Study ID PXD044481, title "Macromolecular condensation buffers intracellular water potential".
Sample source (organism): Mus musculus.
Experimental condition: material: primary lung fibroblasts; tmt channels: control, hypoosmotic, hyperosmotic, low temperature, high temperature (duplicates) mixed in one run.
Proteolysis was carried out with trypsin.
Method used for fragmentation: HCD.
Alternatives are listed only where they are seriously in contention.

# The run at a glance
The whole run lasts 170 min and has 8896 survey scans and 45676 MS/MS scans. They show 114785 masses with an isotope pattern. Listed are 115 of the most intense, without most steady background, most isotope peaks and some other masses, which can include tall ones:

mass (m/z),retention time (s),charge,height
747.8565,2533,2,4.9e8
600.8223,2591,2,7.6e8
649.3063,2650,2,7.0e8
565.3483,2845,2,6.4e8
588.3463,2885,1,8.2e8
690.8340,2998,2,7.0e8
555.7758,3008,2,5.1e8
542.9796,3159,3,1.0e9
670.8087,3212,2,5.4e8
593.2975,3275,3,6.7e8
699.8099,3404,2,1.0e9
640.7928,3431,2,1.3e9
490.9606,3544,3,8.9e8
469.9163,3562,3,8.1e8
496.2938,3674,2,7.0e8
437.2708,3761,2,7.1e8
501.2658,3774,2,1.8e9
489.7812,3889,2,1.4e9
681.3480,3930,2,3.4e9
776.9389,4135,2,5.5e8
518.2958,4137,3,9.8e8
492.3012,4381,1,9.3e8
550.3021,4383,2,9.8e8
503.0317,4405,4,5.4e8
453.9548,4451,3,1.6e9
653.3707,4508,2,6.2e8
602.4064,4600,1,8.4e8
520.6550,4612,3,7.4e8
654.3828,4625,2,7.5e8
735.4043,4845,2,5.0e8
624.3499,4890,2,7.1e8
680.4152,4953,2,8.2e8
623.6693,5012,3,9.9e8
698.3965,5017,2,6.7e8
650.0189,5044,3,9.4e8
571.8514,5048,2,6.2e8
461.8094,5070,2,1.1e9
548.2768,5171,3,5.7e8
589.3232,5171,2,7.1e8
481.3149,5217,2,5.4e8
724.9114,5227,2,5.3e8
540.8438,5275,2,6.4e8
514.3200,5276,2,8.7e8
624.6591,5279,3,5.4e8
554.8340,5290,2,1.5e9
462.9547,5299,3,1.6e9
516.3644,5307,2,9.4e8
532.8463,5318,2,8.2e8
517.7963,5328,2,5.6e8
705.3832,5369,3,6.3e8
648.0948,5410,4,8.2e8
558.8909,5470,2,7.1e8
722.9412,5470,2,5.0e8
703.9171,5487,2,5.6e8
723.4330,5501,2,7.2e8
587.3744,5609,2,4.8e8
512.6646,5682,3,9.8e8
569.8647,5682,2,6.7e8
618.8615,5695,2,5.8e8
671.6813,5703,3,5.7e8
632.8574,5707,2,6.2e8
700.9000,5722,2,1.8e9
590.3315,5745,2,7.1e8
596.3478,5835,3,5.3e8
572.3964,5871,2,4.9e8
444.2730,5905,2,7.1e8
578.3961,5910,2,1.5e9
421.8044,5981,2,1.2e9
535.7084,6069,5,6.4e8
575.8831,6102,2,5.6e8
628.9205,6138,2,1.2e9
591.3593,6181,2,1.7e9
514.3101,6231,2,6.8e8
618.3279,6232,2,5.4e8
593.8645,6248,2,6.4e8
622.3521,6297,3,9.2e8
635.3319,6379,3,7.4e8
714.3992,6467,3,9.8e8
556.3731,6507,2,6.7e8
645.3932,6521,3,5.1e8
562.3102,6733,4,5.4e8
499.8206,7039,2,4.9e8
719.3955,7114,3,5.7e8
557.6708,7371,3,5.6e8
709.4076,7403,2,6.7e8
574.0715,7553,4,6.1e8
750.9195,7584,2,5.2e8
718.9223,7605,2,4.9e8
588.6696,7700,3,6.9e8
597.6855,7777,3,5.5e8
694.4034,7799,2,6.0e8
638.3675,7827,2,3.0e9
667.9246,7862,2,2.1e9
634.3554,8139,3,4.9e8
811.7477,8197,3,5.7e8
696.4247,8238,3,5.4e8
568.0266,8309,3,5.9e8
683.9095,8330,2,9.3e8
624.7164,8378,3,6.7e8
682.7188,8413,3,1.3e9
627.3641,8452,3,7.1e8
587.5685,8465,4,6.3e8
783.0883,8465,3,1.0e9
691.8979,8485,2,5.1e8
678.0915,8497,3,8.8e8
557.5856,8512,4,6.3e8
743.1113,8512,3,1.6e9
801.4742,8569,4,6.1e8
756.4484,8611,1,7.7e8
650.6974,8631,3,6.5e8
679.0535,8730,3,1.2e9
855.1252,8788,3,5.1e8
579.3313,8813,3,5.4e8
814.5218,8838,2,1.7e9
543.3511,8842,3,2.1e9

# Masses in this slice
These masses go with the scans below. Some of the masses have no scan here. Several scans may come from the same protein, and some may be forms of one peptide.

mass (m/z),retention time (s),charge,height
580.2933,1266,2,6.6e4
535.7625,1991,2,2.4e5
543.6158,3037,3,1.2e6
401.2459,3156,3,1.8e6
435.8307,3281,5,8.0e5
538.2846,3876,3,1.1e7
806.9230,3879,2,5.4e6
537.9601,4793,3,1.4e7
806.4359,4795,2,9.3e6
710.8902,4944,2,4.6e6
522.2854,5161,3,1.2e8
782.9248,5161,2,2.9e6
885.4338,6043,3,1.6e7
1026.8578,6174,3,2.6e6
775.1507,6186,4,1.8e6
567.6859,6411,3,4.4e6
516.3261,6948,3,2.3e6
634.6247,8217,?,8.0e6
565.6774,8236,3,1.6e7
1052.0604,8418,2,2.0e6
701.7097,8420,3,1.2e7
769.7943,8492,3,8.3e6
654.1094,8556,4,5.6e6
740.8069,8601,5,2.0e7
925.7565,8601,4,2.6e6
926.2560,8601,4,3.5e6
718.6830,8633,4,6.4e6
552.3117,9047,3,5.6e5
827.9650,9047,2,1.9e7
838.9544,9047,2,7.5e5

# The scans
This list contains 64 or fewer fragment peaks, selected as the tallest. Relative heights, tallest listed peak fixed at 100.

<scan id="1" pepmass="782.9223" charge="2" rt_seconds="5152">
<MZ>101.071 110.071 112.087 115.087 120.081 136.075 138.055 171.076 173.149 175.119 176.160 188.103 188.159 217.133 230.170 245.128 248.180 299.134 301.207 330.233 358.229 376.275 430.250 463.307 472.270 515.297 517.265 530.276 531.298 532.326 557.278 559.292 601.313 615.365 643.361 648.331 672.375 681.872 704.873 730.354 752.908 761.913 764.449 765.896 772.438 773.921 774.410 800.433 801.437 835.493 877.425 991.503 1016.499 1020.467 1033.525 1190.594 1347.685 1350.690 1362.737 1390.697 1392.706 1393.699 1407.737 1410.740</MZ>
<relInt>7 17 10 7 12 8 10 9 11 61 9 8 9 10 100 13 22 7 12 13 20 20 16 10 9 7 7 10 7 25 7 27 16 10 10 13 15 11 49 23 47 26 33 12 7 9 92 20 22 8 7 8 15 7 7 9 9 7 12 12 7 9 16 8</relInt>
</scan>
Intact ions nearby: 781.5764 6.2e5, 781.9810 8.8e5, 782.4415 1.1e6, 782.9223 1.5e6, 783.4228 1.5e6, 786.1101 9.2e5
Fragment matches:
Imm-Q 101.071
Imm-R-NH3 112.087
Imm-F 120.081
y1 175.119
intact tag 230.170
a1 330.233
b1 358.229
b2 472.270
y4-NH3 515.297
b6²⁺ 517.265
y4 532.326
b7-NH3²⁺ 557.278
b3 601.313
b4 730.354
parent-H2O²⁺ 773.921
parent-NH3²⁺ 774.410
y6 835.493
b5 877.425
b6-NH3 1016.499
b6 1033.525
y9-NH3 1190.594
Assignment: (tmt)-QNEEFRPFIR
Confidence: confident
Source protein: Protein RER1 (Rer1, Q9CQU3)
Probably co-isolated: (tmt)-AEELQPGFSK(tmt) [z=2] - y1 376.275, b2 430.250, y2 463.307, b3 559.292, b4 672.375, y5 764.449, b5 800.433

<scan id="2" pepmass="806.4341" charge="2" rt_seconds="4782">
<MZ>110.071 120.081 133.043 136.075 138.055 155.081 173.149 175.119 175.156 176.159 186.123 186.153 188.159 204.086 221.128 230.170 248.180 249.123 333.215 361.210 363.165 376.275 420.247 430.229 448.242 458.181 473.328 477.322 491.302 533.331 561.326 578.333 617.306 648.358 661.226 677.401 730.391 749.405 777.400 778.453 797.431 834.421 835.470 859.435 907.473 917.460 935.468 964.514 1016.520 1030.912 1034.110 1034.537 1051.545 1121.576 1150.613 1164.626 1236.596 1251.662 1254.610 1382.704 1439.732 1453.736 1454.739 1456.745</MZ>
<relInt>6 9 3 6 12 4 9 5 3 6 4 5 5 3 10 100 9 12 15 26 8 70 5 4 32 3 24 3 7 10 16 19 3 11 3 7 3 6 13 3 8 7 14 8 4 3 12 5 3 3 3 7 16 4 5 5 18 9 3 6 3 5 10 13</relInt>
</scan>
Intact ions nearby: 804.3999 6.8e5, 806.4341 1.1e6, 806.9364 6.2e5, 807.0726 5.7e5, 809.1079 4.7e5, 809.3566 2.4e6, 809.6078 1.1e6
Fragment matches:
intact tag 230.170
a1 333.215
b1 361.210
y1 376.275
a2 420.247
b2-H2O 430.229
b2 448.242
y2 491.302
a3 533.331
b3 561.326
y3 578.333
b4 648.358
y4 677.401
a5 749.405
b5 777.400
y5 778.453
parent-H2O²⁺ 797.431
b6 834.421
y6 835.470
a7 907.473
b7-H2O 917.460
b7 935.468
y7 964.514
b8-H2O 1016.520
b8 1034.537
y8 1051.545
b9 1121.576
y9 1164.626
b10 1236.596
y10 1251.662
Assignment: (tmt)-MSISEGTVSDK(tmt)
Confidence: confident
Source protein: Microtubule-associated protein 1B (Map1b, P14873)

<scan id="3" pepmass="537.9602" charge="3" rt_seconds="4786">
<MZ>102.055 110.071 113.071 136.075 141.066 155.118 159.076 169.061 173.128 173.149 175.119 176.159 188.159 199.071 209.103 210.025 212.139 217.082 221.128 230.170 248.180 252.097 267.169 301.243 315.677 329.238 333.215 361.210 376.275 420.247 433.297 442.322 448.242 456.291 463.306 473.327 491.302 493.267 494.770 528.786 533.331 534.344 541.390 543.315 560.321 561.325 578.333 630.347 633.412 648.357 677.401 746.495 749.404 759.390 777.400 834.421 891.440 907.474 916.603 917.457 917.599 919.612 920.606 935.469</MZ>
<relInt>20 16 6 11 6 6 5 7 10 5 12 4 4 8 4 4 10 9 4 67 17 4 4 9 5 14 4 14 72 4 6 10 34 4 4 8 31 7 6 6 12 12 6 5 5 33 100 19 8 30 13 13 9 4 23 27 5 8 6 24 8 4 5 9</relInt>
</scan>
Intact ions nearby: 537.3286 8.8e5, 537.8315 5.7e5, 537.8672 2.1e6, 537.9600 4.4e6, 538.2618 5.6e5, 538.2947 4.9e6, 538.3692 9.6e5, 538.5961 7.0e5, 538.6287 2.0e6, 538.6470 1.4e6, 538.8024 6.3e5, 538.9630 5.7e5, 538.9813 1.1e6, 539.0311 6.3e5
The same neutral mass as scan 2, in a different charge state and at about the same time. The peaks in common include scan 2's b4, b5, b6, b7, y1, y2, y3 and y4.
Fragment matches:
Imm-E 102.055
internal GT-H2O 141.066
internal GT 159.076
internal SE-H2O 199.071
internal SE 217.082
intact tag 230.170
a1 333.215
b1 361.210
y1 376.275
a2 420.247
b2 448.242
y2 491.302
a3 533.331
b3-H2O 543.315
y3-H2O 560.321
b3 561.325
y3 578.333
b4-H2O 630.347
b4 648.357
y4 677.401
a5 749.404
b5-H2O 759.390
b5 777.400
b6 834.421
a7 907.474
b7-H2O 917.457
b7 935.469
Assignment: (tmt)-MSISEGTVSDK(tmt)
Confidence: confident
Source protein: Microtubule-associated protein 1B (Map1b, P14873)

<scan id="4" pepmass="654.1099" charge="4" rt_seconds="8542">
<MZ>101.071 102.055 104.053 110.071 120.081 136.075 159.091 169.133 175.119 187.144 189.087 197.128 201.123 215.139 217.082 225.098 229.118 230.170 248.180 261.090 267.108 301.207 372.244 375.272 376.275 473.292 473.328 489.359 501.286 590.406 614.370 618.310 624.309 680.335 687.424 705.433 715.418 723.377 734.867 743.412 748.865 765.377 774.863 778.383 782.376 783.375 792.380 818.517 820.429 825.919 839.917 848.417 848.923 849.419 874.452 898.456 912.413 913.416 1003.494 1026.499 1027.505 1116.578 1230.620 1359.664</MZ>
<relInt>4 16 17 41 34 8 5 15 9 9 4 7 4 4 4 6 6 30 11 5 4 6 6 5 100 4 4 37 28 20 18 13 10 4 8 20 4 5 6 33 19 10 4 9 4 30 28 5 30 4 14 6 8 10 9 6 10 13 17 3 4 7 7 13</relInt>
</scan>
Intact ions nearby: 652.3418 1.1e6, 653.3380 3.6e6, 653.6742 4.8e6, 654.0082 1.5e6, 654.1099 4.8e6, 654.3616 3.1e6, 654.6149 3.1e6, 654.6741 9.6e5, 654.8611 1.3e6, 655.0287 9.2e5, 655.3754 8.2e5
Fragment matches:
Imm-E 102.055
Imm-M 104.053
Imm-H 110.071
internal TL-CO 187.144
internal DT-CO 189.087
internal TL-H2O 197.128
internal SL 201.123
internal TL 215.139
internal DT 217.082
internal HS 225.098
internal ID 229.118
intact tag 230.170
internal EM 261.090
internal EH 267.108
b1 301.207
b2 372.244
y1 376.275
a3 473.292
y2 489.359
b3 501.286
y3 590.406
b4 614.370
y4-H2O 687.424
y4 705.433
a5 715.418
b5 743.412
b11²⁺ 748.865
b12-H2O²⁺ 783.375
b12²⁺ 792.380
y5 818.517
b13-H2O²⁺ 839.917
b13²⁺ 848.923
b13²⁺ iso1 849.419
b6 874.452
b14²⁺ 898.456
b7 1003.494
b8 1116.578
b9 1230.620
b10 1359.664
Assignment: (tmt)-AAELEMELNEHSLVIDTLK(tmt)
Confidence: confident
Source protein: Prefoldin subunit 2 (Pfdn2, O70591)

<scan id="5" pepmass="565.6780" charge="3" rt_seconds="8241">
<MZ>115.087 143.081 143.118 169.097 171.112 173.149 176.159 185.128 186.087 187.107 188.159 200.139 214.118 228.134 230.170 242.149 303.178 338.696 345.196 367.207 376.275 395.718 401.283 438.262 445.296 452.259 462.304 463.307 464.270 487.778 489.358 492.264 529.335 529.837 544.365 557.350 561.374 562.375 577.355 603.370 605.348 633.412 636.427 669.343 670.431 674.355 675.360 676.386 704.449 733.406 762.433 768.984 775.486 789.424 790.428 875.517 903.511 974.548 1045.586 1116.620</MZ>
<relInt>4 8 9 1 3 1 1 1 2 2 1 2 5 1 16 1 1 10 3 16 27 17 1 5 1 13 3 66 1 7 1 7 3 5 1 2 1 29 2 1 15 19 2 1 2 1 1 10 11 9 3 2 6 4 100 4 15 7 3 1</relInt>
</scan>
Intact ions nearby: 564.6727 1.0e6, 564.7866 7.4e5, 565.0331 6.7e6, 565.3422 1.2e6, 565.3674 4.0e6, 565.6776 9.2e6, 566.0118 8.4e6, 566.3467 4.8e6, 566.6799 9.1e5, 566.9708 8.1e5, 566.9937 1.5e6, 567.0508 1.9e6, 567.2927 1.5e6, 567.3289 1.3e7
Fragment matches:
y4²⁺ 367.207
y1 376.275
y5²⁺ 395.718
y6²⁺ 452.259
y7²⁺ 487.778
y4 733.406
y5 790.428
y6 903.511
y7 974.548
Assignment: (tmt)-MK(tmt)AIGWGNK(tmt) selected as M+3
Confidence: leaning
Source protein: Metaxin-2 (Mtx2, O88441), if the peptide is right

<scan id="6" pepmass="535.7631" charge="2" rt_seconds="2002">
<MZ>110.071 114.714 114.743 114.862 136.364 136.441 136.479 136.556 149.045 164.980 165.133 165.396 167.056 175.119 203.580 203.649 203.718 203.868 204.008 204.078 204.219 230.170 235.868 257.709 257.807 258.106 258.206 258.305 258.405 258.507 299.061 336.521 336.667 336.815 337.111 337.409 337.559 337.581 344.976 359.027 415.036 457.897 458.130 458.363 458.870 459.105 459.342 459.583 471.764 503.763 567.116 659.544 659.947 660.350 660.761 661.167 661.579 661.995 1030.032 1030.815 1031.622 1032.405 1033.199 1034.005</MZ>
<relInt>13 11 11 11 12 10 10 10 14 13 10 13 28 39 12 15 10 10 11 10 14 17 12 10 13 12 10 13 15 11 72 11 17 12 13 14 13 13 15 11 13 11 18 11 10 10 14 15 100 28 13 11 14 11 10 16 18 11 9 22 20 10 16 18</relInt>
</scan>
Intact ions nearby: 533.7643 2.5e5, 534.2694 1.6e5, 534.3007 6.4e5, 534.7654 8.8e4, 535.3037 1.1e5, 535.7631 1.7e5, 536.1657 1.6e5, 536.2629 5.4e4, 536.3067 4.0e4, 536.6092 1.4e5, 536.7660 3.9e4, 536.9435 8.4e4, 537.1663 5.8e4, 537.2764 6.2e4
Fragment matches: -
Assignment: unknown

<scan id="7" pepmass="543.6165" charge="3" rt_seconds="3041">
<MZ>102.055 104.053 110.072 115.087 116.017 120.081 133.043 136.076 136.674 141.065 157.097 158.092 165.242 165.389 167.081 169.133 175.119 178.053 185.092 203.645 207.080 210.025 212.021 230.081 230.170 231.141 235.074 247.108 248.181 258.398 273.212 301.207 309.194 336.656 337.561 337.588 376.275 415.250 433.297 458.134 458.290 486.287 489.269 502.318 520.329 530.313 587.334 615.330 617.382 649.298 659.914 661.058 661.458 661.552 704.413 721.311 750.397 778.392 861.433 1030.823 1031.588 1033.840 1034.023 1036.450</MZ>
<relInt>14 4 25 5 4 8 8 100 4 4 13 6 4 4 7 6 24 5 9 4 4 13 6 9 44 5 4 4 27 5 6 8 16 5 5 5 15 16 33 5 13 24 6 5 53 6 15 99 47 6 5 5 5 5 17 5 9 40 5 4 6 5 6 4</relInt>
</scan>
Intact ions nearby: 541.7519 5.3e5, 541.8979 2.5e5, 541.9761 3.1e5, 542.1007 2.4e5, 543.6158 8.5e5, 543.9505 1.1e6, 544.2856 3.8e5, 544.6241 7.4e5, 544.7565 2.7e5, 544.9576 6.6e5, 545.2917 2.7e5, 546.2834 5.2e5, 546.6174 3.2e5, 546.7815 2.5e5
Fragment matches:
Imm-E 102.055
Imm-M 104.053
Imm-Y 136.076
internal SP-CO 157.097
internal SP-H2O 167.081
internal SP 185.092
internal M(ox)S-CO 207.080
intact tag 230.170
internal M(ox)S 235.074
a1 273.212
b1 301.207
y4²⁺ 309.194
y1 376.275
b2 415.250
y2 433.297
a3 458.290
b3 486.287
y3-H2O 502.318
y3 520.329
a4 587.334
b4 615.330
y4 617.382
y5 704.413
a5 750.397
b5 778.392
b6-CH4SO 861.433
Assignment: (tmt)-ANAEYM(ox)SPSGK(tmt)
Confidence: confident
Source protein: Metaxin-2 (Mtx2, O88441)

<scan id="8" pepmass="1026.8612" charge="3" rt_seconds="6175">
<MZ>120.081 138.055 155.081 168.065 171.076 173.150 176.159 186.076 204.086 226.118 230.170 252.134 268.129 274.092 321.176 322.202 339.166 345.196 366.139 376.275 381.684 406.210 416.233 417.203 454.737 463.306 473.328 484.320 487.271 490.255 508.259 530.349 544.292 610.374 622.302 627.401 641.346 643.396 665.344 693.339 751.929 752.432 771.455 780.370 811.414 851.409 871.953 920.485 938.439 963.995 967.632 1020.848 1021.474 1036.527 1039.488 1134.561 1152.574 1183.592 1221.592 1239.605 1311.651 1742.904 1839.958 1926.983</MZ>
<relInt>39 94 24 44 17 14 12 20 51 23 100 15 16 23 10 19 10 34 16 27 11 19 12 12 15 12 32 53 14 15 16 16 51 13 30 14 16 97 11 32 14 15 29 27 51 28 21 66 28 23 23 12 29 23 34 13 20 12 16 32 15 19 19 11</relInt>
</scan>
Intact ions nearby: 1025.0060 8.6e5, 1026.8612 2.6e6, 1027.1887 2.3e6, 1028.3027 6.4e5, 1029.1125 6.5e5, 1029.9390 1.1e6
Fragment matches:
Imm-F 120.081
intact tag 230.170
b1 345.196
y1 376.275
y2 463.306
y4²⁺ 484.320
b2 508.259
y3 610.374
b3 622.302
a4 665.344
b4 693.339
b5 780.370
b6 851.409
y11²⁺ 871.953
y12²⁺ 920.485
b7 938.439
y13²⁺ 963.995
y4 967.632
parent-H2O³⁺ 1020.848
b8-H2O 1021.474
b8 1039.488
b9-H2O 1134.561
b9 1152.574
b10-H2O 1221.592
b10 1239.605
y11 1742.904
y12 1839.958
y13 1926.983
Assignment: (tmt)-DYNASASTISPPSSMEEDK(tmt)FSK(tmt)
Confidence: fairly confident
Source protein: Microtubule-associated protein 1B (Map1b, P14873)

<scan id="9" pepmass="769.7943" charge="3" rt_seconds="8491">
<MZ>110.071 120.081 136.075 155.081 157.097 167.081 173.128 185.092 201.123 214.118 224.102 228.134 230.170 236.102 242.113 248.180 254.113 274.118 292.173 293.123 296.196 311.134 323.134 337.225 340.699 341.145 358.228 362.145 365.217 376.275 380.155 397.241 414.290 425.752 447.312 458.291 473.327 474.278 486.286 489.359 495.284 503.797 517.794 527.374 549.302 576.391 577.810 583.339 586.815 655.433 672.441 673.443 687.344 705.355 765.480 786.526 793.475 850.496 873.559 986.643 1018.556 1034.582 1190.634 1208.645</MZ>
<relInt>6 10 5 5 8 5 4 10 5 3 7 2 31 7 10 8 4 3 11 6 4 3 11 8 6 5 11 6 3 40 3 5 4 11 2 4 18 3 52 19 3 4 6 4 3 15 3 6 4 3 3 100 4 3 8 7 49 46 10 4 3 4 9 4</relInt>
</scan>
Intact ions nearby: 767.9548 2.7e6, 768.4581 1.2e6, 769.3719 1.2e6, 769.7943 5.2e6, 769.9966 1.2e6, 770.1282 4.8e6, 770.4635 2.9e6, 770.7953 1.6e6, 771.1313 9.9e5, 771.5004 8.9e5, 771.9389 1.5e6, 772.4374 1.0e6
Fragment matches:
internal GP 155.081
internal PS-CO 157.097
internal PS-H2O 167.081
internal SL-CO 173.128
internal PS 185.092
internal SL 201.123
internal GPS-H2O 224.102
intact tag 230.170
internal GPS 242.113
y4²⁺ 337.225
b1 358.228
internal PPLG 365.217
y1 376.275
a2 458.291
b2 486.286
y2 489.359
internal PPLGPS 549.302
y3 576.391
b3 583.339
y4-H2O 655.433
y4 673.443
a5 765.480
y5 786.526
b5 793.475
b6 850.496
y6 873.559
y7 986.643
b8 1034.582
b10-H2O 1190.634
b10 1208.645
Assignment: (tmt)-QQPPLGPSSSLLSLPSLK(tmt)
Confidence: confident
Source protein: TBC1 domain family member 10B (Tbc1d10b, Q8BHL3)

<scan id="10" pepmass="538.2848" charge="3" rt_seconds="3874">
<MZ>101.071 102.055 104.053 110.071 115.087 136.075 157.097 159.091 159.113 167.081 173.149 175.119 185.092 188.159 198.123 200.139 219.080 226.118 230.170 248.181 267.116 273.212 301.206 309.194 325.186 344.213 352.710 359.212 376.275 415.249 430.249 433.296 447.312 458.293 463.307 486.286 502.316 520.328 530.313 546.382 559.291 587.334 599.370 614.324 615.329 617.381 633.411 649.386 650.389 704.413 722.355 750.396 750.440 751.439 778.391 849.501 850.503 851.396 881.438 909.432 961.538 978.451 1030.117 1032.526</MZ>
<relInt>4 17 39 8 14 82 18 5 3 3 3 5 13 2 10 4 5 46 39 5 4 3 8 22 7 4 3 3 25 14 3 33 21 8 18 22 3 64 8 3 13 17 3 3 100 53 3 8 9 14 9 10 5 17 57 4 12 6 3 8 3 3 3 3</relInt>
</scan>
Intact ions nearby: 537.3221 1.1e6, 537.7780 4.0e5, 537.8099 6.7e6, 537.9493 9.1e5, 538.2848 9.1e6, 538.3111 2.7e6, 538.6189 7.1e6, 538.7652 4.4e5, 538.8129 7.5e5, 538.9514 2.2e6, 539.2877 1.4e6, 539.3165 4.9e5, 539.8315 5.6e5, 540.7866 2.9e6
Compared with scan 7, this peptide measures about 16.00 Da lighter. The peaks in common include that scan's b4, b5, y1, y2, y3, y4, y4²⁺ and y5.
Fragment matches:
Imm-E 102.055
Imm-M 104.053
Imm-Y 136.075
internal SP-CO 157.097
internal SP-H2O 167.081
internal SP 185.092
internal MS 219.080
intact tag 230.170
a1 273.212
b1 301.206
y4²⁺ 309.194
y5²⁺ 352.710
y1 376.275
b2 415.249
y2 433.296
a3 458.293
b3 486.286
y3-H2O 502.316
y3 520.328
a4 587.334
y4-H2O 599.370
b4 615.329
y4 617.381
y5 704.413
a5 750.396
b5 778.391
a6 881.438
b6 909.432
b7-H2O 978.451
Assignment: (tmt)-ANAEYMSPSGK(tmt)
Confidence: confident
Source protein: Metaxin-2 (Mtx2, O88441)

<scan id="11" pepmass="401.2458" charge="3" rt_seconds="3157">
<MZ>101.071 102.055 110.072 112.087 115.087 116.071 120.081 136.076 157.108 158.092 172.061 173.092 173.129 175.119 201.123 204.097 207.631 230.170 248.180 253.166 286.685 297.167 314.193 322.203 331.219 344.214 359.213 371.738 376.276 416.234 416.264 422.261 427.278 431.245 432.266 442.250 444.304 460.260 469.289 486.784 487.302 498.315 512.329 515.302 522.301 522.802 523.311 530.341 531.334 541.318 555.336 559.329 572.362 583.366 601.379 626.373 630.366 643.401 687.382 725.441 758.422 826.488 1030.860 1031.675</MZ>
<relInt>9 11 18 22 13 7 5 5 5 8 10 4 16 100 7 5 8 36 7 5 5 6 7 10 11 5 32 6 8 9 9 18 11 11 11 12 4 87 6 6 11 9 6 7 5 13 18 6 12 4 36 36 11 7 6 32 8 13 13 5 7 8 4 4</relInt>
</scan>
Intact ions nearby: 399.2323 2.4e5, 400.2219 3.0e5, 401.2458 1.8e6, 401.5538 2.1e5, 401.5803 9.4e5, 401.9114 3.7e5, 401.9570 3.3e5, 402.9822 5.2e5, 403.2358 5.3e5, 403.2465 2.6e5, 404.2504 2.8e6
Fragment matches:
Imm-E 102.055
Imm-R-NH3 112.087
y1-H2O 157.108
y1-NH3 158.092
internal TV-CO 173.129
y1 175.119
internal TV 201.123
intact tag 230.170
y5²⁺ 286.685
y2-NH3 314.193
y6²⁺ 322.203
y2 331.219
b1 359.213
y7²⁺ 371.738
y8²⁺ 422.261
y3-NH3 427.278
a2 432.266
b2-H2O 442.250
y3 444.304
b2 460.260
y4-NH3 498.315
a3 531.334
b3-H2O 541.318
y5-NH3 555.336
b3 559.329
y5 572.362
y6-NH3 626.373
b4 630.366
y6 643.401
b5 687.382
y7-NH3 725.441
b6 758.422
y8-NH3 826.488
Assignment: (tmt)-ETVAGALRR
Confidence: confident
Source protein: CD2 antigen cytoplasmic tail-binding protein 2 (Cd2bp2, Q9CWK3)

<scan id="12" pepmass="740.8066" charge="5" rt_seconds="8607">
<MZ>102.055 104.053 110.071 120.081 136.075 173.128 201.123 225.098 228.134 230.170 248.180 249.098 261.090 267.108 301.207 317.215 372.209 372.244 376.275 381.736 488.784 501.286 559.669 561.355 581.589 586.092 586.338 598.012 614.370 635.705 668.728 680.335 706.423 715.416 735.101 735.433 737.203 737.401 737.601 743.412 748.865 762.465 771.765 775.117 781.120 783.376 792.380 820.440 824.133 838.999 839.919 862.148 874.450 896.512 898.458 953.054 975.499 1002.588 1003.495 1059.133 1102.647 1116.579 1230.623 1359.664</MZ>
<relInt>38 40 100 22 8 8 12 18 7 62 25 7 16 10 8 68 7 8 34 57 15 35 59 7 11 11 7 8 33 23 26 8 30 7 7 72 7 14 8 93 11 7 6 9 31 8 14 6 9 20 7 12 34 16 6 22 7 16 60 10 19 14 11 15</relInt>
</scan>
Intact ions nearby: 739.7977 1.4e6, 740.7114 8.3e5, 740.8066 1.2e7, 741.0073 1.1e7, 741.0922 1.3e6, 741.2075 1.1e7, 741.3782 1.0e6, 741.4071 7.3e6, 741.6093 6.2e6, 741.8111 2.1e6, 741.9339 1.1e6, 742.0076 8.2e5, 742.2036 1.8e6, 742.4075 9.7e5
Relative to scan 4, this peptide measures about 1086.59 Da heavier. Recurring here: scan 4's b7, b8, b9, b10, b11²⁺, b12²⁺, b14²⁺ and y1.
Fragment matches:
Imm-E 102.055
Imm-M 104.053
Imm-H 110.071
internal SL-CO 173.128
internal SL 201.123
internal HS 225.098
internal LN 228.134
intact tag 230.170
internal EH-H2O 249.098
internal EM 261.090
internal EH 267.108
b1 301.207
y3²⁺ 317.215
b2 372.244
y1 376.275
y4²⁺ 381.736
y6²⁺ 488.784
b3 501.286
y10³⁺ 559.669
y11³⁺ 598.012
b4 614.370
y12³⁺ 635.705
y13³⁺ 668.728
y14³⁺ 706.423
a5 715.416
y15³⁺ 735.433
parent-H2O⁵⁺ 737.203
parent-NH3⁵⁺ 737.401
parent-NH3⁵⁺ iso1 737.601
b5 743.412
b11²⁺ 748.865
y4 762.465
y16³⁺ 781.120
b12-H2O²⁺ 783.376
b12²⁺ 792.380
y17³⁺ 824.133
y10²⁺ 838.999
b13-H2O²⁺ 839.919
y18³⁺ 862.148
b6 874.450
y11²⁺ 896.512
b14²⁺ 898.458
y12²⁺ 953.054
a7 975.499
y13²⁺ 1002.588
b7 1003.495
y14²⁺ 1059.133
y15²⁺ 1102.647
b8 1116.579
b9 1230.623
b10 1359.664
Assignment: (tmt)-AAELEMELNEHSLVIDTLK(tmt)EVDETRK(tmt)
Confidence: confident
Source protein: Prefoldin subunit 2 (Pfdn2, O70591)

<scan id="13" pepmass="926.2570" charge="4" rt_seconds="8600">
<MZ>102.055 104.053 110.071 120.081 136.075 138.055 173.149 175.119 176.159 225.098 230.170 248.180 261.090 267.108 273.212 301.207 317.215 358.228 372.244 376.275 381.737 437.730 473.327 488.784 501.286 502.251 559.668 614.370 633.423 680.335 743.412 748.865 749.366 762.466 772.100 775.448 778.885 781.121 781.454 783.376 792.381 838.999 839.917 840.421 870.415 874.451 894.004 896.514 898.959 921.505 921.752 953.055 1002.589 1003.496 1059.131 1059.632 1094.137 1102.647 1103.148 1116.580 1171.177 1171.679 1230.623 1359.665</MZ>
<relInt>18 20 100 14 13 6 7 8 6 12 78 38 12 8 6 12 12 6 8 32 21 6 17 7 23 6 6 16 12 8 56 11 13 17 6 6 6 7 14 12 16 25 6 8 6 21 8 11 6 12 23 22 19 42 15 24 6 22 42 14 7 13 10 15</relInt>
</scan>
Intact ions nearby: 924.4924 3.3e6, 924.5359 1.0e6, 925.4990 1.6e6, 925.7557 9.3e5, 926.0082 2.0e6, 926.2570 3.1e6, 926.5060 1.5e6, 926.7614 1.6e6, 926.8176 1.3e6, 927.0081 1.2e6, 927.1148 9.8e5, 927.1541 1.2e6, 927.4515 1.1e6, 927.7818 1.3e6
Fragment matches:
Imm-E 102.055
Imm-M 104.053
Imm-H 110.071
internal HS 225.098
intact tag 230.170
internal EM 261.090
internal EH 267.108
a1 273.212
b1 301.207
y3²⁺ 317.215
b2 372.244
y1 376.275
y4²⁺ 381.737
y6²⁺ 488.784
b3 501.286
y10³⁺ 559.668
b4 614.370
y3 633.423
b5 743.412
b11²⁺ 748.865
b11²⁺ iso1 749.366
y4 762.466
y16³⁺ 781.121
y16³⁺ iso1 781.454
b12-H2O²⁺ 783.376
b12²⁺ 792.381
y10²⁺ 838.999
b13-H2O²⁺ 839.917
b13-H2O²⁺ iso1 840.421
b6 874.451
y11²⁺ 896.514
parent-NH3⁴⁺ 921.505
parent-NH3⁴⁺ iso1 921.752
y12²⁺ 953.055
y13²⁺ 1002.589
b7 1003.496
y14²⁺ 1059.131
y14²⁺ iso1 1059.632
y15-NH3²⁺ 1094.137
y15²⁺ 1102.647
y15²⁺ iso1 1103.148
b8 1116.580
y16²⁺ 1171.177
y16²⁺ iso1 1171.679
b9 1230.623
b10 1359.665
Assignment: (tmt)-AAELEMELNEHSLVIDTLK(tmt)EVDETRK(tmt) selected as M+2
Confidence: confident
Source protein: Prefoldin subunit 2 (Pfdn2, O70591)

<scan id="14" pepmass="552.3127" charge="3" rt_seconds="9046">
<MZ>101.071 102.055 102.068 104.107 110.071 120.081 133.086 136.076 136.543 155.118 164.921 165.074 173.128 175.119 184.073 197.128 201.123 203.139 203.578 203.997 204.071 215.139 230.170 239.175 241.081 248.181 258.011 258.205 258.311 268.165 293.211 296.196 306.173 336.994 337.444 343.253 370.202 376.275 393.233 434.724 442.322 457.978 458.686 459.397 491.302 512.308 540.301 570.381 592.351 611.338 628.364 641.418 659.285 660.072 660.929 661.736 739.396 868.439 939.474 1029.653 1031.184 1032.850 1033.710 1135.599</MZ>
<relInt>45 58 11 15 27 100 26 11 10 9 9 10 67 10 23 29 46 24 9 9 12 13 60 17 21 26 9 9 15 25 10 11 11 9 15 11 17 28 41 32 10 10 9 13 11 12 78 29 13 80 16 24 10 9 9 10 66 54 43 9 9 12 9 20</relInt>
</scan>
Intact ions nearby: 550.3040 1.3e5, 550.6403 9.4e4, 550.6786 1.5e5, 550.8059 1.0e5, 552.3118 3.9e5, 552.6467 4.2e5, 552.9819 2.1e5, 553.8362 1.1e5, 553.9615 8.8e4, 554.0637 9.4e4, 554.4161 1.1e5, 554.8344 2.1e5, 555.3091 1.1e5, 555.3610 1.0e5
Fragment matches:
Imm-Q 101.071
Imm-E 102.055
Imm-F 120.081
Imm-Y 136.076
y2 203.139
intact tag 230.170
b1 393.233
a2 512.308
b2 540.301
b3 611.338
b4 739.396
b5 868.439
b6 939.474
b8-H2O 1135.599
Assignment: (tmt)-YFAQEALTVLSLA
Confidence: confident
Source protein: Serine/threonine-protein phosphatase 2A 65 kDa regulatory subunit A alpha isoform (Ppp2r1a, Q76MZ3)

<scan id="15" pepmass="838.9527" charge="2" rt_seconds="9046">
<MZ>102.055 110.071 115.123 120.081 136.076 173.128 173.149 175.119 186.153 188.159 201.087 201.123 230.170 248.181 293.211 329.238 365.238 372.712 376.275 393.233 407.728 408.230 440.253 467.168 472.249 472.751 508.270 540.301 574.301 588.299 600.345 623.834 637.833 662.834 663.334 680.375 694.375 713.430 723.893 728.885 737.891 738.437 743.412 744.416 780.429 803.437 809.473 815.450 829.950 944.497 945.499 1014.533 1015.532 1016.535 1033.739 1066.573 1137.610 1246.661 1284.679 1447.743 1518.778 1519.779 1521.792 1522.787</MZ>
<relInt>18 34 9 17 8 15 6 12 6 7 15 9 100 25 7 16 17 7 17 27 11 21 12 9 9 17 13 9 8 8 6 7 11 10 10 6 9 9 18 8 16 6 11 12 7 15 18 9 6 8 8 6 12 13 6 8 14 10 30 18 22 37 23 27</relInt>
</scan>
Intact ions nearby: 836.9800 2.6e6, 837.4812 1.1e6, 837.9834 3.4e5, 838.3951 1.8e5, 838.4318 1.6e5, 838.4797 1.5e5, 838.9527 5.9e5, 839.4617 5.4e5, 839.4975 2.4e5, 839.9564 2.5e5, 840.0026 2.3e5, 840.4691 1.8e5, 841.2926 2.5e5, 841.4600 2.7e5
Fragment matches: -
Assignment: unassigned

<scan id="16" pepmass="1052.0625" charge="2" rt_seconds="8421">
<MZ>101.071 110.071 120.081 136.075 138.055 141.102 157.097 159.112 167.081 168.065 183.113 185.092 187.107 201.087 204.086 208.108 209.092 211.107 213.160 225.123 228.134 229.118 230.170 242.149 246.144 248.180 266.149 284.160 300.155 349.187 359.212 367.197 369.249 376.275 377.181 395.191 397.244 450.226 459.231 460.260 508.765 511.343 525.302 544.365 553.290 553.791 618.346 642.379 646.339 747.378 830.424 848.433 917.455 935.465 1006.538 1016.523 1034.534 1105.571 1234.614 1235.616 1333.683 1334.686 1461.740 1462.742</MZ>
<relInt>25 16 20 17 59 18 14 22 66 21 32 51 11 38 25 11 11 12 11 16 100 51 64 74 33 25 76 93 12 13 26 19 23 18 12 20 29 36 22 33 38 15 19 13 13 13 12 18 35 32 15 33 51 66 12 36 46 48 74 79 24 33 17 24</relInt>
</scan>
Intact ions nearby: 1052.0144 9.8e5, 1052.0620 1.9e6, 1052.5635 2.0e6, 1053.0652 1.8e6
Fragment matches:
Imm-Q 101.071
y2-H2O 228.134
y2-NH3 229.118
intact tag 230.170
y2 246.144
internal PSV-H2O 266.149
internal PSV 284.160
internal VAE 300.155
b1 359.212
internal PSVL 397.244
b2 460.260
internal PSVLQ 525.302
a3 618.346
y6 642.379
b3 646.339
b5-H2O 830.424
b5 848.433
b6-H2O 917.455
b6 935.465
a7 1006.538
b7-H2O 1016.523
b7 1034.534
b8 1105.571
b9 1234.614
b9 iso1 1235.616
b10 1333.683
b10 iso1 1334.686
b11 1461.740
b11 iso1 1462.742
Assignment: (tmt)-ETWTTSVAEVQPSVLQV
Confidence: confident
Source protein: Prothrombin (F2, P00735, Bos taurus), a common contaminant

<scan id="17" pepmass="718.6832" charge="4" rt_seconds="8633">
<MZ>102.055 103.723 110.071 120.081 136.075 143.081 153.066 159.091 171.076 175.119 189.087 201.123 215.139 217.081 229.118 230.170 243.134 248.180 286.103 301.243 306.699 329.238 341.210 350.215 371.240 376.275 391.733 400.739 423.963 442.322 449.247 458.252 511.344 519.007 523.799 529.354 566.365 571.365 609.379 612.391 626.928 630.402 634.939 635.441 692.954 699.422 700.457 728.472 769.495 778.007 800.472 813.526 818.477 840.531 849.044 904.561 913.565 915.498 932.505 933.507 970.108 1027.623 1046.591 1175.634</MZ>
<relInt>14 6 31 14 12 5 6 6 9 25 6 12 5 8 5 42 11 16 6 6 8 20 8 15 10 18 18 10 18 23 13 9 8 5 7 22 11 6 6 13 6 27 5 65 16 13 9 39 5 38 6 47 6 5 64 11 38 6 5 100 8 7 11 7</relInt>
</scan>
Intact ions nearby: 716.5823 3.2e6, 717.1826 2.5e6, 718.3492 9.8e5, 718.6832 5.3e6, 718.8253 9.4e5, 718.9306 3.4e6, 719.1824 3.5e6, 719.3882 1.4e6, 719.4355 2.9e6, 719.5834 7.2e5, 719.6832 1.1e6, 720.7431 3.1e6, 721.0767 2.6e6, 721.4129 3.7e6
Fragment matches:
Imm-E 102.055
internal AA 143.081
internal ST-H2O 171.076
y1 175.119
internal ST 189.087
internal LS 201.123
internal LE-CO 215.139
internal TD 217.081
internal DL 229.118
intact tag 230.170
internal LE 243.134
a1 301.243
b1 329.238
y3 371.240
y7³⁺ 423.963
b2 442.322
b3-H2O 511.344
y10³⁺ 519.007
b3 529.354
y12³⁺ 566.365
y13³⁺ 609.379
b4-H2O 612.391
y7-NH3²⁺ 626.928
b4 630.402
y7²⁺ 635.441
y8²⁺ 692.954
b5-H2O 699.422
y9²⁺ 728.472
y10-NH3²⁺ 769.495
y10²⁺ 778.007
b6-H2O 800.472
y11²⁺ 813.526
b6 818.477
y12-NH3²⁺ 840.531
y12²⁺ 849.044
y13-H2O²⁺ 904.561
y13²⁺ 913.565
b7-H2O 915.498
b7 933.507
y14²⁺ 970.108
y15²⁺ 1027.623
b8 1046.591
b9 1175.634
Assignment: (tmt)-VLSTSTDLEAAVADALK(tmt)K(tmt)PVR
Confidence: confident
Source protein: CLIP-associating protein 1 (Clasp1, Q80TV8)

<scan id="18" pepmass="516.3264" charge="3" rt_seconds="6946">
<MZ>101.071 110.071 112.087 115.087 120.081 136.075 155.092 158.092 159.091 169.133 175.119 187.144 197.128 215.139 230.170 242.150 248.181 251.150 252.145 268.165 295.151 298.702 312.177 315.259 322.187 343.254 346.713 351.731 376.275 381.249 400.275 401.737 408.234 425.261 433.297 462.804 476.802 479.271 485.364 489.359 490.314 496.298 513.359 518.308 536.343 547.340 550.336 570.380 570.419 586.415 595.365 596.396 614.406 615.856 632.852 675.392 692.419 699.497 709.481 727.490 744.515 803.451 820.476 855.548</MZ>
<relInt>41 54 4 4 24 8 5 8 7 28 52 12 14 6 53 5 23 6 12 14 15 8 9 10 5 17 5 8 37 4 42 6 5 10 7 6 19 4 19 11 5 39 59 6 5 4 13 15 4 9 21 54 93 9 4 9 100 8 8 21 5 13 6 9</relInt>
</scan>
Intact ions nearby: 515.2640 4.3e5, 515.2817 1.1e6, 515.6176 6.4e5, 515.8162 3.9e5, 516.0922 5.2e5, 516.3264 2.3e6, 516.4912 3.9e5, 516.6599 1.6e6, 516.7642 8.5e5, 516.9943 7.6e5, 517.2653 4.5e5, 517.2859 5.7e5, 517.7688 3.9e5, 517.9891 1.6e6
Fragment matches:
Imm-Q 101.071
Imm-H 110.071
Imm-R-NH3 112.087
y1-NH3 158.092
internal PV-CO 169.133
y1 175.119
internal IT-CO 187.144
internal PV 197.128
internal IT 215.139
intact tag 230.170
internal LQ 242.150
internal LH 251.150
internal PVA 268.165
y2-NH3 295.151
y2 312.177
a1 315.259
internal ALH 322.187
b1 343.254
y6²⁺ 346.713
internal PVAL 381.249
b2 400.275
y3-NH3 408.234
y3 425.261
y4-NH3 479.271
a3 485.364
y4 496.298
b3 513.359
internal PVALH 518.308
a4 586.415
y5 595.365
b4-H2O 596.396
b4 614.406
y6-NH3 675.392
y6 692.419
a5 699.497
b5-H2O 709.481
b5 727.490
y7-NH3 803.451
y7 820.476
b6 855.548
Assignment: (tmt)-IGITLQPVALHR
Confidence: confident
Source protein: YEATS domain-containing protein 2 (Yeats2, Q3TUF7)

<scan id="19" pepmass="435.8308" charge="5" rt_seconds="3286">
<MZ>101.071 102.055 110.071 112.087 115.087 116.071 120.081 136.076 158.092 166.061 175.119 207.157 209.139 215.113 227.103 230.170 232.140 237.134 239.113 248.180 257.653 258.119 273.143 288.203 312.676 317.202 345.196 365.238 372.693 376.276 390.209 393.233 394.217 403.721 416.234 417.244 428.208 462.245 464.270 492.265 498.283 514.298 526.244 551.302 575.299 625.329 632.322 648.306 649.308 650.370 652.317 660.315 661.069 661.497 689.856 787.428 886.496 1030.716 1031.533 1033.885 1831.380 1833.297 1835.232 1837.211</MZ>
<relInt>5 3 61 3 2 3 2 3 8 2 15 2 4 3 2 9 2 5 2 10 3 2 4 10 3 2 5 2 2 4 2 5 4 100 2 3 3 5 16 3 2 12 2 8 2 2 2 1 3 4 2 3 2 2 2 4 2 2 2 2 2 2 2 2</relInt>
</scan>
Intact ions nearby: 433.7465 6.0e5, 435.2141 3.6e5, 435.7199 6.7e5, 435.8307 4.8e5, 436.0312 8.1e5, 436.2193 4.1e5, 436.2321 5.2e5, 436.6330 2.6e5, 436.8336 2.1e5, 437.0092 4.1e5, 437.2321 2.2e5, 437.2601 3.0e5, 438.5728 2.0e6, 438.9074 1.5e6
Fragment matches:
Imm-Q 101.071
Imm-E 102.055
Imm-H 110.071
Imm-R-NH3 112.087
Imm-Y 136.076
y1-NH3 158.092
y1 175.119
internal VH-CO 209.139
internal PE 227.103
intact tag 230.170
internal VH 237.134
internal HT 239.113
y4²⁺ 257.653
y2 288.203
y5-H2O²⁺ 312.676
a1 365.238
y6²⁺ 390.209
b1 393.233
b5²⁺ 394.217
y3 417.244
b2 464.270
y4 514.298
b3 551.302
y5-NH3 625.329
b4 650.370
b11-H2O²⁺ 689.856
b5 787.428
b6 886.496
Assignment: (tmt)-YASVHVHTNASHQPELR
Confidence: confident
Source protein: Protein phosphatase 1F (Ppm1f, Q8CGA0)

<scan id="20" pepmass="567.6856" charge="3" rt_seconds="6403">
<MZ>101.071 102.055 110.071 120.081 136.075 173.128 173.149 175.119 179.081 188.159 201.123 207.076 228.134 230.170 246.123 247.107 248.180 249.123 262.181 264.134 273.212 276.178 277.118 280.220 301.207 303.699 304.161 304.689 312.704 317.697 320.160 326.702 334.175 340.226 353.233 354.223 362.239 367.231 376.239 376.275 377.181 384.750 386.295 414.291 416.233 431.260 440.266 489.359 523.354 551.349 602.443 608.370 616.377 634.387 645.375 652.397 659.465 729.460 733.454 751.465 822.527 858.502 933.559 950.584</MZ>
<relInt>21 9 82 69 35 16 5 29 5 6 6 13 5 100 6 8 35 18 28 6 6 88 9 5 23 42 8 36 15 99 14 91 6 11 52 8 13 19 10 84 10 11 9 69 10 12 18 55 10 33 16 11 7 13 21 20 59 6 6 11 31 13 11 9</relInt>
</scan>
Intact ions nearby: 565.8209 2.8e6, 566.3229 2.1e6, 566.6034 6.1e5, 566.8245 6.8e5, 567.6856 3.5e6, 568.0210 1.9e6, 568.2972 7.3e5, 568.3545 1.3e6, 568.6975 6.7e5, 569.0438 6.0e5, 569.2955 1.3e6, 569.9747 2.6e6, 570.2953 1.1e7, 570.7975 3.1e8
Fragment matches:
Imm-Q 101.071
Imm-H 110.071
Imm-Y 136.075
internal TV-CO 173.128
internal TV 201.123
internal VQ 228.134
intact tag 230.170
a1 273.212
b3²⁺ 276.178
b1 301.207
b4-H2O²⁺ 317.697
b4²⁺ 326.702
internal YGL 334.175
b5-H2O²⁺ 367.231
b5²⁺ 376.239
y1 376.275
a2 386.295
b2 414.291
b6-H2O²⁺ 431.260
b6²⁺ 440.266
y2 489.359
a3 523.354
b3 551.349
y3 602.443
b4-H2O 634.387
b4 652.397
y4 659.465
b5-H2O 733.454
b5 751.465
y5 822.527
y6-NH3 933.559
y6 950.584
Assignment: (tmt)-ALHTVQYGLLK(tmt)
Confidence: confident
Source protein: Nucleoporin NUP188 (Nup188, Q6ZQH8)

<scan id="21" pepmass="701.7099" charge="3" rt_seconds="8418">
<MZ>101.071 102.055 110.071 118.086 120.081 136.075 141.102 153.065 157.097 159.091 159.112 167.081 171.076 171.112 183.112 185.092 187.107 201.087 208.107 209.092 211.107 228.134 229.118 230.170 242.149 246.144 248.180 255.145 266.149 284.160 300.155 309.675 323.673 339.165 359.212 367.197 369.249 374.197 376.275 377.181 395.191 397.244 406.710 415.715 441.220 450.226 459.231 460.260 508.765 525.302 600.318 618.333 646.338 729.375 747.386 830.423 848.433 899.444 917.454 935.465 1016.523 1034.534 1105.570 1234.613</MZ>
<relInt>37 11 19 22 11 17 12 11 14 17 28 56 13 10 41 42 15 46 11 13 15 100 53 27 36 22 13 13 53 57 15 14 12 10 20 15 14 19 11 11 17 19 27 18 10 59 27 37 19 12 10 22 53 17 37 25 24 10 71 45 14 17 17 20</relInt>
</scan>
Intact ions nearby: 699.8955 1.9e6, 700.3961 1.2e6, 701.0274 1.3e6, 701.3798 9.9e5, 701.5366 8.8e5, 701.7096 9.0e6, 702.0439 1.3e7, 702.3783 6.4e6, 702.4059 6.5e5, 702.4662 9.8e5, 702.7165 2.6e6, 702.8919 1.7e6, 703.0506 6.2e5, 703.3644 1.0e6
Same neutral mass as scan 16, at another charge and at about the same time. Shared peaks include scan 16's b2, b3, b5, b6, b7, b8, b9 and y2.
Fragment matches:
Imm-Q 101.071
Imm-E 102.055
y1 118.086
Imm-W 159.091
y2-H2O 228.134
y2-NH3 229.118
intact tag 230.170
y2 246.144
internal PSV-H2O 266.149
internal PSV 284.160
internal VAE 300.155
b1 359.212
internal PSVL 397.244
b2 460.260
internal PSVLQ 525.302
b3 646.338
b4-H2O 729.375
b4 747.386
b5-H2O 830.423
b5 848.433
b6-H2O 917.454
b6 935.465
b7-H2O 1016.523
b7 1034.534
b8 1105.570
b9 1234.613
Assignment: (tmt)-ETWTTSVAEVQPSVLQV
Confidence: confident
Source protein: Prothrombin (F2, P00735, Bos taurus), a common contaminant

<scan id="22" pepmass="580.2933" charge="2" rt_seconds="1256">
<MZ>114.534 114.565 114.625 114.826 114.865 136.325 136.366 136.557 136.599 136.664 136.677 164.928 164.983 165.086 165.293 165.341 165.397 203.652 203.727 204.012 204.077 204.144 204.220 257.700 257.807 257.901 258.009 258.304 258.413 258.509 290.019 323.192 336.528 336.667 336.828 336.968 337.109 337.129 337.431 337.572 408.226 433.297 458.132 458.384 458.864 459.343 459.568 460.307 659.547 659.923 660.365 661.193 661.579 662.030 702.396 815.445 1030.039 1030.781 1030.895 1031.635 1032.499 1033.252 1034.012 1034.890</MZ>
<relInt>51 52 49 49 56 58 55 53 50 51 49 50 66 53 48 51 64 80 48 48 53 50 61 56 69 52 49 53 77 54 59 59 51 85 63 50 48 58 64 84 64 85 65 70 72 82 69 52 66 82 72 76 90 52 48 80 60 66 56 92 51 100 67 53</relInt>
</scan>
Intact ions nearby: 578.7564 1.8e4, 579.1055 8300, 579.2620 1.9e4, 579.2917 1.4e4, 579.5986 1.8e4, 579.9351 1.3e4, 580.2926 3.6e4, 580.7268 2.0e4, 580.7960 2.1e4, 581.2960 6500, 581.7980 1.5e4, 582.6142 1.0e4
Fragment matches: -
Assignment: no peptide assigned

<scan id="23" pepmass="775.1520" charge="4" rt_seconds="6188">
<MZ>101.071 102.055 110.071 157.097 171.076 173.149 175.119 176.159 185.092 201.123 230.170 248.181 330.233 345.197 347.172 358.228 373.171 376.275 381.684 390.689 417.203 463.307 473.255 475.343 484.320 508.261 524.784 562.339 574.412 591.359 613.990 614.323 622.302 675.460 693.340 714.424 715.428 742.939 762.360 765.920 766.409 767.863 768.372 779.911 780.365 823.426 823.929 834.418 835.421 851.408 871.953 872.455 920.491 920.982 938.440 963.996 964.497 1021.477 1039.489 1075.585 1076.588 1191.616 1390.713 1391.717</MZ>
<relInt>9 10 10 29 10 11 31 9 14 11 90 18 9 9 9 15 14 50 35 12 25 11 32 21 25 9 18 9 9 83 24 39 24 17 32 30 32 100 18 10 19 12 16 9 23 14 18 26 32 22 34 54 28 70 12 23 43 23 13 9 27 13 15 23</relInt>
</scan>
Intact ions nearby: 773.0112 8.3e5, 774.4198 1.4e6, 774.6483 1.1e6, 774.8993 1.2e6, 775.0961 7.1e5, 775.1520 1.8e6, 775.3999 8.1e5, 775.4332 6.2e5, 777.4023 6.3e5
Fragment matches:
Imm-E 102.055
intact tag 230.170
b1 345.197
y1 376.275
y2 463.307
y4²⁺ 484.320
b2 508.261
b3 622.302
b4 693.340
b5-H2O 762.360
y9²⁺ 779.911
b5 780.365
y10²⁺ 823.426
y10²⁺ iso1 823.929
b6 851.408
y11²⁺ 871.953
y11²⁺ iso1 872.455
b7 938.440
b8-H2O 1021.477
b8 1039.489
Assignment: (tmt)-DYNASASTISP(ox)PSSMEEDK(tmt)FSK(tmt) selected as M+3
Confidence: leaning
Could also be: (tmt)-DYNASASTISPP(ox)SSMEEDK(tmt)FSK(tmt) selected as M+3 (doubtful)
The doubt is over which residue is modified.
Source protein: Microtubule-associated protein 1B (Map1b, P14873)

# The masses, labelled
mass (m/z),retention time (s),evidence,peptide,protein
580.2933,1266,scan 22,unknown,-
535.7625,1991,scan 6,unknown,-
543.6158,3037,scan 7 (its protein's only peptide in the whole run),(tmt)-ANAEYM(ox)SPSGK(tmt),Mtx2 (rests on one peptide)
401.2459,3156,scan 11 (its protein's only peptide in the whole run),(tmt)-ETVAGALRR,Cd2bp2 (rests on one peptide)
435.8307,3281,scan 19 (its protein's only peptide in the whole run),(tmt)-YASVHVHTNASHQPELR,Ppm1f (rests on one peptide)
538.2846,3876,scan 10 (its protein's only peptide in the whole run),(tmt)-ANAEYMSPSGK(tmt),Mtx2 (rests on one peptide)
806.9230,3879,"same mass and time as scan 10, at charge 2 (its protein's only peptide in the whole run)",(tmt)-ANAEYMSPSGK(tmt),Mtx2 (rests on one peptide)
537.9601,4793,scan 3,(tmt)-MSISEGTVSDK(tmt),Map1b
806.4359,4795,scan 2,(tmt)-MSISEGTVSDK(tmt),Map1b
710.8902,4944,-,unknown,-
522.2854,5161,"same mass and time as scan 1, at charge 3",(tmt)-QNEEFRPFIR,Rer1
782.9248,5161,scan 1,(tmt)-QNEEFRPFIR,Rer1
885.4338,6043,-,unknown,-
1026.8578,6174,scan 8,(tmt)-DYNASASTISPPSSMEEDK(tmt)FSK(tmt),Map1b
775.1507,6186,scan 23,(tmt)-DYNASASTISP(ox)PSSMEEDK(tmt)FSK(tmt) selected as M+3 (site uncertain),Map1b
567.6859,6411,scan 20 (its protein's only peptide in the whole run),(tmt)-ALHTVQYGLLK(tmt),Nup188 (rests on one peptide)
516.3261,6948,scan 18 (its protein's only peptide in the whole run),(tmt)-IGITLQPVALHR,Yeats2 (rests on one peptide)
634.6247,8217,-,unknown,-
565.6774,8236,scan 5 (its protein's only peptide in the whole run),(tmt)-MK(tmt)AIGWGNK(tmt) selected as M+3 (uncertain),"Mtx2, if the peptide is right (rests on one peptide)"
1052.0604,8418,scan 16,(tmt)-ETWTTSVAEVQPSVLQV,"F2 of Bos taurus, a contaminant"
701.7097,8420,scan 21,(tmt)-ETWTTSVAEVQPSVLQV,"F2 of Bos taurus, a contaminant"
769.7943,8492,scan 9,(tmt)-QQPPLGPSSSLLSLPSLK(tmt),Tbc1d10b
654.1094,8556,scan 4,(tmt)-AAELEMELNEHSLVIDTLK(tmt),Pfdn2
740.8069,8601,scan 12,(tmt)-AAELEMELNEHSLVIDTLK(tmt)EVDETRK(tmt),Pfdn2
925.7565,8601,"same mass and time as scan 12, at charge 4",(tmt)-AAELEMELNEHSLVIDTLK(tmt)EVDETRK(tmt),Pfdn2
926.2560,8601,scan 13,(tmt)-AAELEMELNEHSLVIDTLK(tmt)EVDETRK(tmt) selected as M+2,Pfdn2
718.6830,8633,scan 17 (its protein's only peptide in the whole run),(tmt)-VLSTSTDLEAAVADALK(tmt)K(tmt)PVR,Clasp1 (rests on one peptide)
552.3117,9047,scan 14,(tmt)-YFAQEALTVLSLA,Ppp2r1a
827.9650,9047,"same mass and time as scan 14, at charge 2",(tmt)-YFAQEALTVLSLA,Ppp2r1a
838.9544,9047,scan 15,unknown,-

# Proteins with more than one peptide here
- Scans 2, 3, 8 and 23: 2 peptides of Microtubule-associated protein 1B (Map1b, P14873). These scans cover residues 1195-1216 and 1515-1525 of its 2464 residues.
- Scans 4, 12 and 13: 2 peptides of Prefoldin subunit 2 (Pfdn2, O70591). These scans cover residues 44-69 of its 154 residues.